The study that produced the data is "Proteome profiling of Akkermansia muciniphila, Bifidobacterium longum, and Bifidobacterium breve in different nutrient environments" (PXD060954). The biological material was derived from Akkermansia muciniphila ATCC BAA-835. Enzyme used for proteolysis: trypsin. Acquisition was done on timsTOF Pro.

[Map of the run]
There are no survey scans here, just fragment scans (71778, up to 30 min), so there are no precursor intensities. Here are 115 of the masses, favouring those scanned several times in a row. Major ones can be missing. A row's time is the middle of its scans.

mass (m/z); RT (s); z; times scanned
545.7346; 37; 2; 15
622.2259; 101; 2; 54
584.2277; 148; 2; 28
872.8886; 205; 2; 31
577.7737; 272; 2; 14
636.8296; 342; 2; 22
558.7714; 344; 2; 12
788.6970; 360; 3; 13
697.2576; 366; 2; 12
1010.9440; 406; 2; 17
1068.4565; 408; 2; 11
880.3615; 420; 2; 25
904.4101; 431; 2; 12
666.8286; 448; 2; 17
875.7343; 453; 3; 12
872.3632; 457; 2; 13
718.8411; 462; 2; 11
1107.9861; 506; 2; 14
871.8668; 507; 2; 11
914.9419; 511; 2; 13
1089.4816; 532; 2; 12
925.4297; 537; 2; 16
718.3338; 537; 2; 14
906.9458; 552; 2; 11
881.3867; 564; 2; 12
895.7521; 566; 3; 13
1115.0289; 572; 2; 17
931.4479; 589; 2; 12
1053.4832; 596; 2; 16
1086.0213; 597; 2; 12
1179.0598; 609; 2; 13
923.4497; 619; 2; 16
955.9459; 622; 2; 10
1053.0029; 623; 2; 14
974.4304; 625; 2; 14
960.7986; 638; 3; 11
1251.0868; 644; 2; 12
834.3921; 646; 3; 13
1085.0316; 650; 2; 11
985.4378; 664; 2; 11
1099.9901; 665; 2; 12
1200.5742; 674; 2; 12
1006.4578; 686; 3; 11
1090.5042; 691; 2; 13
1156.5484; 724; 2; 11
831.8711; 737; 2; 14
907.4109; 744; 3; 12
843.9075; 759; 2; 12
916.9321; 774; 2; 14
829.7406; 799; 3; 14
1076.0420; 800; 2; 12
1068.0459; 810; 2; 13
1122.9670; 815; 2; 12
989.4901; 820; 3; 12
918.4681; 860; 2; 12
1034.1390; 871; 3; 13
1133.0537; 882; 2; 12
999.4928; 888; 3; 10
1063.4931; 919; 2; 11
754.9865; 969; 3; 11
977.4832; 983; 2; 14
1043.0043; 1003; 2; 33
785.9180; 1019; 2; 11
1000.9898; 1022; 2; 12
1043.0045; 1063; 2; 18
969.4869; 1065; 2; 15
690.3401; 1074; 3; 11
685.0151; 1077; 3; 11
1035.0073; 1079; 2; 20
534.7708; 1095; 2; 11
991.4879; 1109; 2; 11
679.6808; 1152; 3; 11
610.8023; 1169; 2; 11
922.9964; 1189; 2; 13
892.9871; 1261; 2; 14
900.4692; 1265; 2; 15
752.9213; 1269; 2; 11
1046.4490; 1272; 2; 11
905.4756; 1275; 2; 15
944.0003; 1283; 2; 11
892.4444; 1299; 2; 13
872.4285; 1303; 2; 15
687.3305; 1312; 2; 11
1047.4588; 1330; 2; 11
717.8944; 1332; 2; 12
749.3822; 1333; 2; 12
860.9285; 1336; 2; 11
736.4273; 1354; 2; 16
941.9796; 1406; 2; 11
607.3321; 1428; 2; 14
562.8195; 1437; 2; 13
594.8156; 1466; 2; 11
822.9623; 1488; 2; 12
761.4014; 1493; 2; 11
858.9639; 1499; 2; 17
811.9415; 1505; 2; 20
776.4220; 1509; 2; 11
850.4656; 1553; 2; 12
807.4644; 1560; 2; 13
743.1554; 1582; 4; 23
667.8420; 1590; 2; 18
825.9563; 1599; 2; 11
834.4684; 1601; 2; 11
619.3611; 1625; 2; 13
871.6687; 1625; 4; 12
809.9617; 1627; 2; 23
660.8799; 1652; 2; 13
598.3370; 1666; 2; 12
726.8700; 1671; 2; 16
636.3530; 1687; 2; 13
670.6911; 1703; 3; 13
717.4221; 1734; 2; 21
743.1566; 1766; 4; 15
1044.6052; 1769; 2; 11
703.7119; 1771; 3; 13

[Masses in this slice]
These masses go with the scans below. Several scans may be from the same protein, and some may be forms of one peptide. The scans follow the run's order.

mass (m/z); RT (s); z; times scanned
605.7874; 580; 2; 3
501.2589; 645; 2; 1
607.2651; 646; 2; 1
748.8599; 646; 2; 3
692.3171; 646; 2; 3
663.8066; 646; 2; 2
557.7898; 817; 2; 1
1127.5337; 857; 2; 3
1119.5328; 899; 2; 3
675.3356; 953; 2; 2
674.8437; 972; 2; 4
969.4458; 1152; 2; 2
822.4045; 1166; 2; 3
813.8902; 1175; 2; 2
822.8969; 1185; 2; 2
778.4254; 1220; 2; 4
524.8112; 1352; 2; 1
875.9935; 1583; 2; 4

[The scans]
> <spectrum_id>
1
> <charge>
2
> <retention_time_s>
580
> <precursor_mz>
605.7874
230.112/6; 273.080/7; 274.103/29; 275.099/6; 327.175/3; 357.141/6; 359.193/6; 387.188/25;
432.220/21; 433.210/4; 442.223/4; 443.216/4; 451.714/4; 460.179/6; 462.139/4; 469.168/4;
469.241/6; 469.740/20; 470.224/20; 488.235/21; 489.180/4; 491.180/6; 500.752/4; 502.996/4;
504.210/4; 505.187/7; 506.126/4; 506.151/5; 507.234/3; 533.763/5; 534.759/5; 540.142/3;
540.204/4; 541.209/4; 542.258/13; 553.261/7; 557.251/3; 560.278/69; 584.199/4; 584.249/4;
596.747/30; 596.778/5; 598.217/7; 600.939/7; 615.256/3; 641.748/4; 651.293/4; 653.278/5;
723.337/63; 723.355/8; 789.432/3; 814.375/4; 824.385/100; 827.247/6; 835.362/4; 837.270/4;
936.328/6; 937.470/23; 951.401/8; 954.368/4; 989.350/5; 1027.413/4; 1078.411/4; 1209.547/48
Sequence: SGEITYQAADR (prob. 99%)
Protein: Glycosyl transferase family 2 (Amuc_1070, B2UR11)
Assigned peaks:
ion	m/z
b3	274.103
a4	359.193
b4	387.188
y4	432.220
y8²⁺	469.241
b5-H2O	470.224
b5	488.235
y9²⁺	533.763
y5-H2O	542.258
y10-H2O²⁺	553.261
y5	560.278
precursor-H2O²⁺	596.778
b6	651.293
y6	723.337
y7	824.385
y8	937.470

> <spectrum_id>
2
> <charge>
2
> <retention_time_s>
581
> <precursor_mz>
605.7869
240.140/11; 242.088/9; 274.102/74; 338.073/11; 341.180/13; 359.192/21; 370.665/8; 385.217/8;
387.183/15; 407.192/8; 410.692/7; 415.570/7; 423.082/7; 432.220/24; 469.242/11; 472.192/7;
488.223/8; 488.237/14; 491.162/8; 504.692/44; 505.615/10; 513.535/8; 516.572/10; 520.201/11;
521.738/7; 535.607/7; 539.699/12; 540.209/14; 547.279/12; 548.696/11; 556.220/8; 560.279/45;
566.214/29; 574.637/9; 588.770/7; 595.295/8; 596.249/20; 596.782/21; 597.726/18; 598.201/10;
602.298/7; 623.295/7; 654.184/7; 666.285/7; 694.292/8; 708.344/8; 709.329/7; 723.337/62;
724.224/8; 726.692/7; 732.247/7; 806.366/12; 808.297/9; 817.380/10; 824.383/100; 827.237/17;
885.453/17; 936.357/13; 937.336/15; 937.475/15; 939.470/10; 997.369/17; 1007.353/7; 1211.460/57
The same precursor as scan 1 and at about the same time. Recurring here: scan 1's b4, b5, y4, y5, y6, y7, y8 and y8²⁺.
Sequence: SGEITYQAADR (prob. 99%)
Protein: Glycosyl transferase family 2 (Amuc_1070, B2UR11)
Assigned peaks:
ion	m/z
b3	274.102
a4	359.192
b4	387.183
y4	432.220
y8²⁺	469.242
b5	488.237
y5	560.279
precursor-H2O²⁺	596.782
y6	723.337
y7-H2O	806.366
y7	824.383
y8	937.475

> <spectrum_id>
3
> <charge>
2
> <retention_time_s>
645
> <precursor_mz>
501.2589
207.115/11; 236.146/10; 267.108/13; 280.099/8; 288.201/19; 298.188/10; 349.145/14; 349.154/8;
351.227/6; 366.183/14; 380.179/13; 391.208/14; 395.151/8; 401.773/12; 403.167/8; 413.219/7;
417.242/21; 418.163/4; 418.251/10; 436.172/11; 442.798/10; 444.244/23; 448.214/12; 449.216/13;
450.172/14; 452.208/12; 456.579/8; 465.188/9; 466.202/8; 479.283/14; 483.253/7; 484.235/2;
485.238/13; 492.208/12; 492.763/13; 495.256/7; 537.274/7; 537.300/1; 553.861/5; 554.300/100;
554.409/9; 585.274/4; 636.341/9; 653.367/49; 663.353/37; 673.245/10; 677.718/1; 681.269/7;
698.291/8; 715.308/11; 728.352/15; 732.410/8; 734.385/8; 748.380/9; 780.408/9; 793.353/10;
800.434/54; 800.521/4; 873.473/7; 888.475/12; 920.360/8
Sequence: NSFVHEIR (prob. 99%)
Protein: Schlafen group 3-like DNA/RNA helicase domain-containing protein (Amuc_1858, B2UN61)
Assigned peaks:
ion	m/z
y2	288.201
b3	349.145
y3	417.242
b4	448.214
y4-NH3	537.274
y4	554.300
b5	585.274
y5-NH3	636.341
y5	653.367
y6	800.434

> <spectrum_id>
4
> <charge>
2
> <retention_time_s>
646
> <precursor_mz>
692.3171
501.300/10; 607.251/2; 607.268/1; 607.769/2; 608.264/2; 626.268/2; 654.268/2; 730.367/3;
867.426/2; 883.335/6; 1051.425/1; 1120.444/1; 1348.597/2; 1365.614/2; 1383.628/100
Sequence: GIC(cam)GEHGGDPASVK (prob. 90%)
Protein: Pyruvate, phosphate dikinase (Amuc_1974, B2UNS1)
Assigned peaks:
ion	m/z
y5	501.300
y12²⁺	607.268
y12²⁺ iso1	607.769
a6	626.268
b6	654.268
y8	730.367
y9	867.426
b9	883.335
b11	1051.425
b12-H2O	1120.444
precursor	1383.628

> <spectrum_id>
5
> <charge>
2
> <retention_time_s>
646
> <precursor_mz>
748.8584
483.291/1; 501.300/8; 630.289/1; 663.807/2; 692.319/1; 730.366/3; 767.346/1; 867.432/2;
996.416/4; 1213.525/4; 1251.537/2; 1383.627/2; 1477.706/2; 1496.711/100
Relative to scan 4, this peptide measures about 113.08 Da heavier. Shared peaks include scan 4's y5, y8 and y9. Moved by the same mass, divided by the ion's charge: scan 4's b6 to 767.346 (b7 here), b9 to 996.416 (b10 here), y12²⁺ to 663.807 (y13²⁺ here).
Sequence: LGIC(cam)GEHGGDPASVK (prob. 99%)
Protein: Pyruvate, phosphate dikinase (Amuc_1974, B2UNS1)
Assigned peaks:
ion	m/z
y5-H2O	483.291
y5	501.300
b6	630.289
y13²⁺	663.807
y14²⁺	692.319
y8	730.366
b7	767.346
y9	867.432
b10	996.416
y12	1213.525
b13	1251.537
y14	1383.627
precursor	1496.711

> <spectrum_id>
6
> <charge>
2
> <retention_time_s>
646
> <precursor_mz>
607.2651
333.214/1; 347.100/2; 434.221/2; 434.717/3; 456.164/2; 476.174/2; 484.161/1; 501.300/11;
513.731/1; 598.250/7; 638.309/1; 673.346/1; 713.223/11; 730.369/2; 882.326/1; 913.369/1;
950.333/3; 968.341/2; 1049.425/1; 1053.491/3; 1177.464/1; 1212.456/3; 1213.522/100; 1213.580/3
Against scan 4, the neutral mass is about 170.10 Da lighter. Shared peaks include scan 4's y5 and y8. Shifted by that mass: that scan's b6 to 484.161 (b4 here), b9 to 713.223 (b7 here).
Sequence: C(cam)GEHGGDPASVK (prob. 99%)
Protein: Pyruvate, phosphate dikinase (Amuc_1974, B2UNS1)
Assigned peaks:
ion	m/z
y3	333.214
b3	347.100
y9²⁺	434.221
a4	456.164
b4	484.161
y5	501.300
precursor-H2O²⁺	598.250
y7	673.346
b7	713.223
y8	730.369
b10-H2O	950.333
b10	968.341
b11-H2O	1049.425
y11	1053.491
precursor	1213.522

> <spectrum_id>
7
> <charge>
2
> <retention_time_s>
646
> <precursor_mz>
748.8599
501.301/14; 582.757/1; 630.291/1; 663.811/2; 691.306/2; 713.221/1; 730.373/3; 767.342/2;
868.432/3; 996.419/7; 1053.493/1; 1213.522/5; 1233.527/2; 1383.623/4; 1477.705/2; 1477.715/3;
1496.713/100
The same precursor as scan 5 and at about the same time. Recurring here: scan 5's b6, b7, b10, y5, y8, y12, y13²⁺ and y14.
Sequence: LGIC(cam)GEHGGDPASVK (prob. 99%)
Protein: Pyruvate, phosphate dikinase (Amuc_1974, B2UNS1)
Assigned peaks:
ion	m/z
y5	501.301
b12²⁺	582.757
b6	630.291
y13²⁺	663.811
y8	730.373
b7	767.342
b10	996.419
y11	1053.493
y12	1213.522
b13-H2O	1233.527
y14	1383.623
precursor	1496.713

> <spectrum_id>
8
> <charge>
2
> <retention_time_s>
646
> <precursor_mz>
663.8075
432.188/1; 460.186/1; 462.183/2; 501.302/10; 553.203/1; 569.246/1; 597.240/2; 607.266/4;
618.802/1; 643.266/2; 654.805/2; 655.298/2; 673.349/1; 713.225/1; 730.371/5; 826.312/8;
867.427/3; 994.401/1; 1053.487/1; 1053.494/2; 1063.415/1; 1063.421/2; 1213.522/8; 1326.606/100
Relative to scan 4, this peptide measures about 57.02 Da lighter. Recurring here: scan 4's y5, y8, y9 and y12²⁺. Shifted by that mass: that scan's b6 to 597.240 (b5 here), b9 to 826.312 (b8 here), b11 to 994.401 (b10 here).
Sequence: IC(cam)GEHGGDPASVK (prob. 99%)
Protein: Pyruvate, phosphate dikinase (Amuc_1974, B2UNS1)
Assigned peaks:
ion	m/z
a4	432.188
b4	460.186
b9²⁺	462.183
y5	501.302
a5	569.246
b5	597.240
y12²⁺	607.266
precursor-H2O²⁺	654.805
precursor-NH3²⁺	655.298
y7	673.349
y8	730.371
b8	826.312
y9	867.427
b10	994.401
y11	1053.494
b11-H2O	1063.421
y12	1213.522
precursor	1326.606

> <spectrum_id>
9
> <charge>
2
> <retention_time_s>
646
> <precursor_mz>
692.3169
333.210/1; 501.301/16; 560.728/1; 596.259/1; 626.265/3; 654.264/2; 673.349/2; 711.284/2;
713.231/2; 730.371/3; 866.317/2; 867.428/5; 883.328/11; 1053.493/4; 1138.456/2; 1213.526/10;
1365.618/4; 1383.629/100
Same precursor as scan 4 and at about the same time. Recurring here: that scan's b6, b9, y5, y8 and y9.
Sequence: GIC(cam)GEHGGDPASVK (prob. 99%)
Protein: Pyruvate, phosphate dikinase (Amuc_1974, B2UNS1)
Assigned peaks:
ion	m/z
y3	333.210
y5	501.301
b12-H2O²⁺	560.728
a6	626.265
b6	654.264
y7	673.349
b7	711.284
y8	730.371
y9	867.428
b9	883.328
y11	1053.493
b12	1138.456
y12	1213.526
precursor	1383.629

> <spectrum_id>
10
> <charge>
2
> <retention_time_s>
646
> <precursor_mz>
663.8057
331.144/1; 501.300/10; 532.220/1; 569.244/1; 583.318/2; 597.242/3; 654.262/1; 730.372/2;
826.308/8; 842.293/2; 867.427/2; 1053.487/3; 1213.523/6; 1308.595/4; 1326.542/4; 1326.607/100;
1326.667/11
The same precursor as scan 8 and at about the same time. The peaks in common include that scan's b5, b8, y5, y8, y9, y11 and y12.
Sequence: IC(cam)GEHGGDPASVK (prob. 99%)
Protein: Pyruvate, phosphate dikinase (Amuc_1974, B2UNS1)
Assigned peaks:
ion	m/z
b3	331.144
y5	501.300
b11-H2O²⁺	532.220
a5	569.244
b5	597.242
b6	654.262
y8	730.372
b8	826.308
y9	867.427
y11	1053.487
y12	1213.523
precursor	1326.607

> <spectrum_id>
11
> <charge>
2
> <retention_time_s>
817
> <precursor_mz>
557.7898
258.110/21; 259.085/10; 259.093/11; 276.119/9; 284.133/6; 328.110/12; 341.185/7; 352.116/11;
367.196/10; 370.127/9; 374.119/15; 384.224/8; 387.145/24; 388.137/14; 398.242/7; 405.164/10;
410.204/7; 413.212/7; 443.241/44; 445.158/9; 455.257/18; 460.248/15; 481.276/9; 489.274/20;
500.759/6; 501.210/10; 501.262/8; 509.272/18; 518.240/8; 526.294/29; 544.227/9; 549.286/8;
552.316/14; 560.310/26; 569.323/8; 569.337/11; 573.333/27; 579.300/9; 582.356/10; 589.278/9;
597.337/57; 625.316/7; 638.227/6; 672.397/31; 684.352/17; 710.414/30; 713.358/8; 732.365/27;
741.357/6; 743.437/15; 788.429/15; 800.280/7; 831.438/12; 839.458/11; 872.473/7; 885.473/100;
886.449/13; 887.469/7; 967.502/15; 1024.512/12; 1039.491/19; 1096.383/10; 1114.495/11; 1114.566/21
Sequence: LAAAQAALEQE (prob. 99%)
Protein: Pyruvate, phosphate dikinase (Amuc_1974, B2UNS1)
Assigned peaks:
ion	m/z
y2-H2O	258.110
y2-NH3	259.093
y2	276.119
internal QAAL	384.224
y3-H2O	387.145
y3-NH3	388.137
y3	405.164
b5	455.257
y4-NH3	501.210
b6-NH3	509.272
y4	518.240
b6	526.294
a7	569.337
y5	589.278
b7	597.337
b8	710.414
b9	839.458
b10	967.502
precursor	1114.566
Another precursor seems to contribute: IDPDLASGVAR (2+), giving y5 489.274, y6 560.310, b6 625.316, y9 885.473

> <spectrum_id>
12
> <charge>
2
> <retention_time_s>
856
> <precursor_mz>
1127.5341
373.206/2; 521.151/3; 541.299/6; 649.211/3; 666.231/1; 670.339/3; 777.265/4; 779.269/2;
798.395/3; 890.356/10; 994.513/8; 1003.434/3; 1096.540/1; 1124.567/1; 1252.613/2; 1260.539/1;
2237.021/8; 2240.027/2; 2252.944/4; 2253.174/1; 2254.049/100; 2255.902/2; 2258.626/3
Sequence: M(ox)DEEQQIIQEPVQEPAPEK (prob. 90%)
Protein: DUF4870 domain-containing protein (Amuc_2134, B2UPR5)
Assigned peaks:
ion	m/z
y3	373.206
b4	521.151
y5	541.299
b5	649.211
y6	670.339
b6	777.265
y7	798.395
b7	890.356
y9	994.513
b8	1003.434
b10	1260.539
precursor	2254.049

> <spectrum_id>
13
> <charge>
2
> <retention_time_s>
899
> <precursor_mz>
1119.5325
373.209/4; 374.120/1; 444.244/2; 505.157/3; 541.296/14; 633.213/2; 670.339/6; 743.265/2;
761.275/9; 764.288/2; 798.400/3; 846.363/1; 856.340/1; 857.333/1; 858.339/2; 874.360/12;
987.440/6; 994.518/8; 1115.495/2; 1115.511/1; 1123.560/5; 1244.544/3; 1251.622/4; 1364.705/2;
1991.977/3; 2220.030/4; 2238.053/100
Against scan 12, this peptide measures about 16.00 Da lighter. Shared peaks include that scan's y3, y5, y6, y7 and y9. Moved by the same mass: scan 12's b4 to 505.157, b5 to 633.213, b6 to 761.275, b7 to 874.360, b8 to 987.440.
Sequence: MDEEQQIIQEPVQEPAPEK (prob. 99%)
Protein: DUF4870 domain-containing protein (Amuc_2134, B2UPR5)
Assigned peaks:
ion	m/z
y3	373.209
internal DEE	374.120
y4	444.244
b4	505.157
y5	541.296
b5	633.213
y6	670.339
b6-H2O	743.265
b6	761.275
y7	798.400
a7	846.363
b7-H2O	856.340
b7-NH3	857.333
b7	874.360
b8	987.440
y9	994.518
b9	1115.511
y10	1123.560
b10	1244.544
y11	1251.622
y12	1364.705
y17	1991.977
precursor	2238.053

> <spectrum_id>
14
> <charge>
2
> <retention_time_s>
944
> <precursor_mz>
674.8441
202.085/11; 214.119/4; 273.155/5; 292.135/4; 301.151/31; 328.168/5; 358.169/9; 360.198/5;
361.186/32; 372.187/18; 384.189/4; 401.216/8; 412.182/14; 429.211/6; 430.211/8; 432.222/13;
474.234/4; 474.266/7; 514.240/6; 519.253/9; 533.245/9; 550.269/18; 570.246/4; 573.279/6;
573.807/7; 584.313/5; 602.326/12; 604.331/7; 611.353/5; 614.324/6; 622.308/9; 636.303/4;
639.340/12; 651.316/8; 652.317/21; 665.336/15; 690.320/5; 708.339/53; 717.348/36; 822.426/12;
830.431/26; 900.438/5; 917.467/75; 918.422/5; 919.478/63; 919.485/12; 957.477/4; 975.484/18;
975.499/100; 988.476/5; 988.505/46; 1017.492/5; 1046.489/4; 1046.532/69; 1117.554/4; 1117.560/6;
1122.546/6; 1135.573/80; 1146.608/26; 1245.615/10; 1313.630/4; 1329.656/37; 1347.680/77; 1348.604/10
Sequence: NVFASIDQNGVGK (prob. 99%)
Protein: Pyruvate, phosphate dikinase (Amuc_1974, B2UNS1)
Assigned peaks:
ion	m/z
b2	214.119
b3	361.186
b4	432.222
y5	474.266
b5	519.253
y6	602.326
b6-H2O	614.324
y7	717.348
y8	830.431
y9-NH3	900.438
y9	917.467
y10	988.505
b10	1046.489
y11-H2O	1117.560
y11	1135.573

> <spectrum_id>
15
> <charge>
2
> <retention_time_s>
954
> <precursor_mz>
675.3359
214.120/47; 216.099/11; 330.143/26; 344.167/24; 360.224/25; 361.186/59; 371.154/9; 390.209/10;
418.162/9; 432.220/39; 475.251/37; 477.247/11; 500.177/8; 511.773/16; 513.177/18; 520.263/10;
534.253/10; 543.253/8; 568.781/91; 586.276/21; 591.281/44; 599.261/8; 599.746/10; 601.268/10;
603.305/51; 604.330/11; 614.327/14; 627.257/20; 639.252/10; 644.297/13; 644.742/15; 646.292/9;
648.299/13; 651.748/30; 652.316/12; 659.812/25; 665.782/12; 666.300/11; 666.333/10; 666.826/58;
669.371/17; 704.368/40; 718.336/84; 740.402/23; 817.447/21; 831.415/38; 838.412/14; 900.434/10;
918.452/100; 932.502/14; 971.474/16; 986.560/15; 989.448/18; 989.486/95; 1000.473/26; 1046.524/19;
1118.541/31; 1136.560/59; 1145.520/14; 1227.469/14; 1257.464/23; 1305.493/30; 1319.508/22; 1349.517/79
Against scan 14, this peptide measures about 0.98 Da heavier. Shared peaks include that scan's b2, b3 and b4. Moved by the same mass: scan 14's y5 to 475.251, y6 to 603.305, y7 to 718.336, y8 to 831.415, y9 to 918.452.
Sequence: NVFASIDQN(deam)GVGK (prob. 98%)
Protein: Pyruvate, phosphate dikinase (Amuc_1974, B2UNS1)
Assigned peaks:
ion	m/z
b2	214.120
y4	360.224
b3	361.186
b4	432.220
y5	475.251
y11²⁺	568.781
y6-NH3	586.276
y6	603.305
b6-H2O	614.327
precursor-H2O²⁺	666.333
precursor-NH3²⁺	666.826
y7	718.336
y8	831.415
y9-H2O	900.434
y9	918.452
y10-H2O	971.474
y10	989.486
y11-H2O	1118.541
y11	1136.560

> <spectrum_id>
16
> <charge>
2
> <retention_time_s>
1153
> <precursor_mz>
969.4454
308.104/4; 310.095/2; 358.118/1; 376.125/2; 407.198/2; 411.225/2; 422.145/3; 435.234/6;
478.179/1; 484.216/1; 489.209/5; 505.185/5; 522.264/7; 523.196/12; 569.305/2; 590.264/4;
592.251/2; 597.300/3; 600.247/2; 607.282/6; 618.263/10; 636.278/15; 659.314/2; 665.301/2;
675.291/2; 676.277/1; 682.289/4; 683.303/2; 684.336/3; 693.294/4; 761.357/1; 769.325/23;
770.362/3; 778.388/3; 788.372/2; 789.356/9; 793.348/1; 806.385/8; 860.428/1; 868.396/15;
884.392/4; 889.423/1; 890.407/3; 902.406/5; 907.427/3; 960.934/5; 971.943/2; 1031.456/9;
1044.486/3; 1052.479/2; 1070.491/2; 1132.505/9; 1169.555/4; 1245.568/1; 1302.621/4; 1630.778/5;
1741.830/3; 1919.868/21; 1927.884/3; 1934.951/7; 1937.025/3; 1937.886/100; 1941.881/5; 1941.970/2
Sequence: FC(cam)NTLGLTYVSC(cam)SPYR (prob. 99%)
Protein: Pyruvate, phosphate dikinase (Amuc_1974, B2UNS1)
Assigned peaks:
ion	m/z
b2	308.104
internal C(cam)NT-H2O	358.118
internal C(cam)NT	376.125
b3	422.145
y3	435.234
internal C(cam)NTL	489.209
b4-H2O	505.185
y4	522.264
b4	523.196
b5-H2O	618.263
b5	636.278
a6	665.301
b6-H2O	675.291
b6-NH3	676.277
y5	682.289
b6	693.294
y6	769.325
a7	778.388
b7-H2O	788.372
b7-NH3	789.356
b7	806.385
y7	868.396
b8-H2O	889.423
b8-NH3	890.407
b8	907.427
precursor-NH3²⁺	960.934
y8	1031.456
b9-H2O	1052.479
b9	1070.491
y9	1132.505
b10	1169.555
y10	1245.568
y11	1302.621
y14	1630.778
precursor	1937.886

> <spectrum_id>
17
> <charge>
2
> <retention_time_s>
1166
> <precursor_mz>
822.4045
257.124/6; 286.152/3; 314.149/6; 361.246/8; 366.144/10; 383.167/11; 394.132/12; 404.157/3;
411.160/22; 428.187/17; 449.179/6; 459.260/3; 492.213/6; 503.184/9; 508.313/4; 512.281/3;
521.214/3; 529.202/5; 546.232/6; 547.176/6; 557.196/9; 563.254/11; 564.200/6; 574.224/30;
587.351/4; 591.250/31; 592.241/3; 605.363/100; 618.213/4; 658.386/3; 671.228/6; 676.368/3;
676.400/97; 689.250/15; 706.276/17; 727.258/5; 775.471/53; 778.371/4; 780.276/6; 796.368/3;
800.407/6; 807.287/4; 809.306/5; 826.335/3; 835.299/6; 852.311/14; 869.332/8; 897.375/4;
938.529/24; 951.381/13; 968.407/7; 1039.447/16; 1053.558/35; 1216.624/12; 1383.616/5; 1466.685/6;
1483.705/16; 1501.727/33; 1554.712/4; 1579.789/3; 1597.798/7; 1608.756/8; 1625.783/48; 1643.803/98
Sequence: AANGNYDYVAPFTIK (prob. 99%)
Protein: DUF4870 domain-containing protein (Amuc_2134, B2UPR5)
Assigned peaks:
ion	m/z
b3	257.124
a4	286.152
b4	314.149
y3	361.246
b5-NH3	411.160
b5	428.187
internal NGNY	449.179
internal PFTI	459.260
y4	508.313
a6	563.254
b6-NH3	574.224
y5-H2O	587.351
b6	591.250
y5	605.363
y6-H2O	658.386
y6	676.400
b7-NH3	689.250
b7	706.276
y7	775.471
y14-NH3²⁺	778.371
b8-NH3	852.311
b8	869.332
y8	938.529
b9-NH3	951.381
b9	968.407
b10	1039.447
y9	1053.558
y10	1216.624
y13-H2O	1483.705
y13	1501.727
precursor	1643.803

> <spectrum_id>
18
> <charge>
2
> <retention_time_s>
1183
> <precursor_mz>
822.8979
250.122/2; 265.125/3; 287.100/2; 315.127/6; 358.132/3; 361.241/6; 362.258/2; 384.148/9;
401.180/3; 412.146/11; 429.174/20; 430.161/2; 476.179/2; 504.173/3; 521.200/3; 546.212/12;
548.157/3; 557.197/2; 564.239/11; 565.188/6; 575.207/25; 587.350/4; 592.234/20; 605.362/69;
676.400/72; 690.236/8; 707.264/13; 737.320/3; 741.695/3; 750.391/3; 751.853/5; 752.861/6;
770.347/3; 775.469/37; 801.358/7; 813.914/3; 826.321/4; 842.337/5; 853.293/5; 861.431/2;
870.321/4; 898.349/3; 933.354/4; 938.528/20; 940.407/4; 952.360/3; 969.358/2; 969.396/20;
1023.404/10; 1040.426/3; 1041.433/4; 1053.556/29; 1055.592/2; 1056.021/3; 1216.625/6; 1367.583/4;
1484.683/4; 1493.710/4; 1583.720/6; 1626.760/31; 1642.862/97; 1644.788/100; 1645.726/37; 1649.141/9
Compared with scan 17, this peptide measures about 0.99 Da heavier. Recurring here: that scan's y3, y5, y6, y7, y8, y9 and y10. Moved by the same mass: that scan's b4 to 315.127, b5 to 429.174, b6 to 592.234, b7 to 707.264, b8 to 870.321.
Sequence: AAN(deam)GNYDYVAPFTIK (prob. 98%)
Protein: DUF4870 domain-containing protein (Amuc_2134, B2UPR5)
Assigned peaks:
ion	m/z
b4	315.127
internal AN(deam)GN	358.132
y3	361.241
b5-NH3	412.146
b5	429.174
a6	564.239
b6-NH3	575.207
y5-H2O	587.350
b6	592.234
y5	605.362
y6	676.400
b7-NH3	690.236
b7	707.264
y13²⁺	751.853
y7	775.469
b8-NH3	853.293
b8	870.321
y8	938.528
b9-NH3	952.360
b9	969.396
b10-NH3	1023.404
b10	1040.426
y9	1053.556
y10	1216.625
b13-H2O	1367.583
y13-H2O	1484.683
precursor	1644.788

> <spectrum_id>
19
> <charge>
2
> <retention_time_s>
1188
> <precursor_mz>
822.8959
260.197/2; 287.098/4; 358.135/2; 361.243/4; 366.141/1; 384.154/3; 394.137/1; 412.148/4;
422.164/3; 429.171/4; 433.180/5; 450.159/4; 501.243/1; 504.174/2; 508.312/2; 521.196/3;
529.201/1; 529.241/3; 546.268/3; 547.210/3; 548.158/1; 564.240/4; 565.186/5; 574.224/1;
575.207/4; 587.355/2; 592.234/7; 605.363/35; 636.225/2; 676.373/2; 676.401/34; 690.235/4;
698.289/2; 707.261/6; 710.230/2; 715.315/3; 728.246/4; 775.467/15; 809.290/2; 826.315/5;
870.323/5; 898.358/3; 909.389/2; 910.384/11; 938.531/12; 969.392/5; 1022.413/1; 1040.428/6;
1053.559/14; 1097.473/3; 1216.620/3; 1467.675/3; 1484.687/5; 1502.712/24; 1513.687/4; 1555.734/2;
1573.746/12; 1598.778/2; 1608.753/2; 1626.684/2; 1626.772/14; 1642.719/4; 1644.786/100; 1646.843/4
The same precursor as scan 18 and at about the same time. The peaks in common include scan 18's b10, y3, y5, y6, y7, y8, y9 and y10.
Sequence: AAN(deam)GNYDYVAPFTIK (prob. 98%)
Protein: DUF4870 domain-containing protein (Amuc_2134, B2UPR5)
Assigned peaks:
ion	m/z
y2	260.197
internal N(deam)GN	287.098
internal AN(deam)GN	358.135
y3	361.243
b5-NH3	412.148
b5	429.171
internal N(deam)GNY	450.159
y4	508.312
a6	564.240
b6-H2O	574.224
b6-NH3	575.207
y5-H2O	587.355
b6	592.234
y5	605.363
y6	676.401
b7-NH3	690.235
b7	707.261
y7	775.467
b8	870.323
y8	938.531
b9	969.392
b10-H2O	1022.413
b10	1040.428
y9	1053.559
y10	1216.620
y13	1502.712
y14-H2O	1555.734
y14	1573.746
precursor	1644.786

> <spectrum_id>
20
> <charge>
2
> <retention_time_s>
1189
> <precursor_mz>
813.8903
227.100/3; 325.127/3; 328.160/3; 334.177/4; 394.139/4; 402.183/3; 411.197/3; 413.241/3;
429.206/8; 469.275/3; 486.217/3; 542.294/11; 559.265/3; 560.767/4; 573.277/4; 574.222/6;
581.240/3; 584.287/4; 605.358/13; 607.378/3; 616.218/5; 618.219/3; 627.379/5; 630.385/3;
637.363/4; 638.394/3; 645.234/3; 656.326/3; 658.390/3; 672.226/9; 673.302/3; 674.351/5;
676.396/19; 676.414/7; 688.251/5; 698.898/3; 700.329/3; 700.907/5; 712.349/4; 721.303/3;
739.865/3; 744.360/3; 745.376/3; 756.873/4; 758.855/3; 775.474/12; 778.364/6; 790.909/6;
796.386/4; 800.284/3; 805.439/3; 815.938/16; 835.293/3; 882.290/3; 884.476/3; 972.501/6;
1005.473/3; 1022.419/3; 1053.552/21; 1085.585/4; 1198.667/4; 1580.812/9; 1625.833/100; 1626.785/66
Sequence: AAN(-nh3)GNYDYVAPFTIK (prob. 20%) / AANGN(-nh3)YDYVAPFTIK (prob. 20%)
Protein: DUF4870 domain-containing protein (Amuc_2134, B2UPR5), if the peptide is right
Assigned peaks, taking the likeliest candidate:
ion	m/z
b5-NH3	394.139
b6	574.222
y5	605.358
y6-H2O	658.390
b7-NH3	672.226
y6	676.396
y7	775.474
y14²⁺	778.364
b8-NH3	835.293
b10	1022.419
y9	1053.552

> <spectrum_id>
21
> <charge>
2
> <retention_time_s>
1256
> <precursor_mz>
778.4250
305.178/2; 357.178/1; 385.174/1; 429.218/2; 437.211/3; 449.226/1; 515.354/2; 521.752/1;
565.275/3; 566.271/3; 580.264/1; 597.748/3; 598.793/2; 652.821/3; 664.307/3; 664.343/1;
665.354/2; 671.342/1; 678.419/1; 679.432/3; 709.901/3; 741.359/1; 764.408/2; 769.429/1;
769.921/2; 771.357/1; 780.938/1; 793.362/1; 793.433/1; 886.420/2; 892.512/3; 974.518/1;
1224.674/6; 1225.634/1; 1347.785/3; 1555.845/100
Sequence: HAIDQVVDYALALK (prob. 90%)
Protein: Schlafen group 3-like DNA/RNA helicase domain-containing protein (Amuc_1858, B2UN61)
Assigned peaks:
ion	m/z
b4	437.211
y5	515.354
b5	565.275
b6	664.343
y6	678.419
y13²⁺	709.901
precursor-H2O²⁺	769.429
precursor-NH3²⁺	769.921
y7	793.433
y8	892.512
b11	1225.634
precursor	1555.845

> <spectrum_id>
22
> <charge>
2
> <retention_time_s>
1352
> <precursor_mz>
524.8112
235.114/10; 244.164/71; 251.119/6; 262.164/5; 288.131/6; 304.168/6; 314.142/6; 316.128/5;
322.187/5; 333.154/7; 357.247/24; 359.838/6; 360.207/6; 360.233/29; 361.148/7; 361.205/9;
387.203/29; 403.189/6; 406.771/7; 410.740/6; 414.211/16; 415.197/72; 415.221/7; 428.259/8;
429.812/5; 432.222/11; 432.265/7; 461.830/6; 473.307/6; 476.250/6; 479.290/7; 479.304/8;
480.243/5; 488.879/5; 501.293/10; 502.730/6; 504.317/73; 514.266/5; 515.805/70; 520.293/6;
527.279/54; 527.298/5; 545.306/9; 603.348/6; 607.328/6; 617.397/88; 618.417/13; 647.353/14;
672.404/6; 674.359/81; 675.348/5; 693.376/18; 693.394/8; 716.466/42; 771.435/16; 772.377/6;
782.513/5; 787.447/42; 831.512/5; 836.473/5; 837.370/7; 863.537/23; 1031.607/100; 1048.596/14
Sequence: QGFVIFIPK (prob. 99%)
Protein: Schlafen group 3-like DNA/RNA helicase domain-containing protein (Amuc_1858, B2UN61)
Assigned peaks:
ion	m/z
y2	244.164
b3-NH3	316.128
b3	333.154
y3	357.247
b4-H2O	414.211
b4-NH3	415.197
b4	432.222
y7²⁺	432.265
internal VIFI	473.307
y4	504.317
precursor-H2O²⁺	515.805
b5-H2O	527.298
b5	545.306
y5	617.397
b6-H2O	674.359
b6-NH3	675.348
y6	716.466
b7-H2O	787.447
y7	863.537

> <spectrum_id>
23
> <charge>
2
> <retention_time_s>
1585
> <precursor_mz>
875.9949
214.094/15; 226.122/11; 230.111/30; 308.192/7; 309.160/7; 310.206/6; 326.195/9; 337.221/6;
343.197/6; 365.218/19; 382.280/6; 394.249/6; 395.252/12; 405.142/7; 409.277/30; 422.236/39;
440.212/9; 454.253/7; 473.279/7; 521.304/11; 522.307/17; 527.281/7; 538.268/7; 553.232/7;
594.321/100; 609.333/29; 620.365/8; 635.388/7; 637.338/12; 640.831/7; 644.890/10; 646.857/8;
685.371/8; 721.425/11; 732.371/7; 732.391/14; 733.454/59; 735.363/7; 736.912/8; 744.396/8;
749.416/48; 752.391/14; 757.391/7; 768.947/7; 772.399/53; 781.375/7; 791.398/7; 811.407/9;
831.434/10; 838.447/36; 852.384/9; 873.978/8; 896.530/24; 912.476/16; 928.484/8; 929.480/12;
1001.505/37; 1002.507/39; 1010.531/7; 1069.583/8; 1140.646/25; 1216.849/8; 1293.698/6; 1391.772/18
Sequence: not identified

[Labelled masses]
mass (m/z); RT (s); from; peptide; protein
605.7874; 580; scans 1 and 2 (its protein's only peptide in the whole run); SGEITYQAADR; Glycosyl transferase family 2 (B2UR11) (rests on one peptide)
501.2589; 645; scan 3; NSFVHEIR; Schlafen group 3-like DNA/RNA helicase domain-containing protein (B2UN61)
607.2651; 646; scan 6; C(cam)GEHGGDPASVK; Pyruvate, phosphate dikinase (B2UNS1)
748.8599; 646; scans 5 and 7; LGIC(cam)GEHGGDPASVK; Pyruvate, phosphate dikinase (B2UNS1)
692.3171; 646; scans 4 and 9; GIC(cam)GEHGGDPASVK; Pyruvate, phosphate dikinase (B2UNS1)
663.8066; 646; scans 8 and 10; IC(cam)GEHGGDPASVK; Pyruvate, phosphate dikinase (B2UNS1)
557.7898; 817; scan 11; LAAAQAALEQE; Pyruvate, phosphate dikinase (B2UNS1)
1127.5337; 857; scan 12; M(ox)DEEQQIIQEPVQEPAPEK; DUF4870 domain-containing protein (B2UPR5)
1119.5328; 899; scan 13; MDEEQQIIQEPVQEPAPEK; DUF4870 domain-containing protein (B2UPR5)
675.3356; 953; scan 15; NVFASIDQN(deam)GVGK; Pyruvate, phosphate dikinase (B2UNS1)
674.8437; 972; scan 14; NVFASIDQNGVGK; Pyruvate, phosphate dikinase (B2UNS1)
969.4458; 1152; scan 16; FC(cam)NTLGLTYVSC(cam)SPYR; Pyruvate, phosphate dikinase (B2UNS1)
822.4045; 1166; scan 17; AANGNYDYVAPFTIK; DUF4870 domain-containing protein (B2UPR5)
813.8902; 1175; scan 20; AAN(-nh3)GNYDYVAPFTIK (only a guess); DUF4870 domain-containing protein (B2UPR5), if the peptide is right
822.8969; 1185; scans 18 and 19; AAN(deam)GNYDYVAPFTIK; DUF4870 domain-containing protein (B2UPR5)
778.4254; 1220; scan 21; HAIDQVVDYALALK; Schlafen group 3-like DNA/RNA helicase domain-containing protein (B2UN61)
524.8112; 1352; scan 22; QGFVIFIPK; Schlafen group 3-like DNA/RNA helicase domain-containing protein (B2UN61)
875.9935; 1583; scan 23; unknown; -

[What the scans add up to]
- Scans 3, 21 and 22: 3 peptides of Schlafen group 3-like DNA/RNA helicase domain-containing protein (Amuc_1858, B2UN61). These scans cover residues 40-47, 99-112 and 618-626 of its 660 residues.
- Scans 4, 5, 6, 7, 8, 9, 10, 11, 14, 15 and 16: 7 peptides of Pyruvate, phosphate dikinase (Amuc_1974, B2UNS1). These scans cover residues 838-850, 868-898 and 904-914 of its 914 residues.
- Scans 12, 13, 17, 18 and 19: 2 peptides of DUF4870 domain-containing protein (Amuc_2134, B2UPR5). These scans cover residues 1-19 and 116-130 of its 133 residues. Scan 20 may belong here too.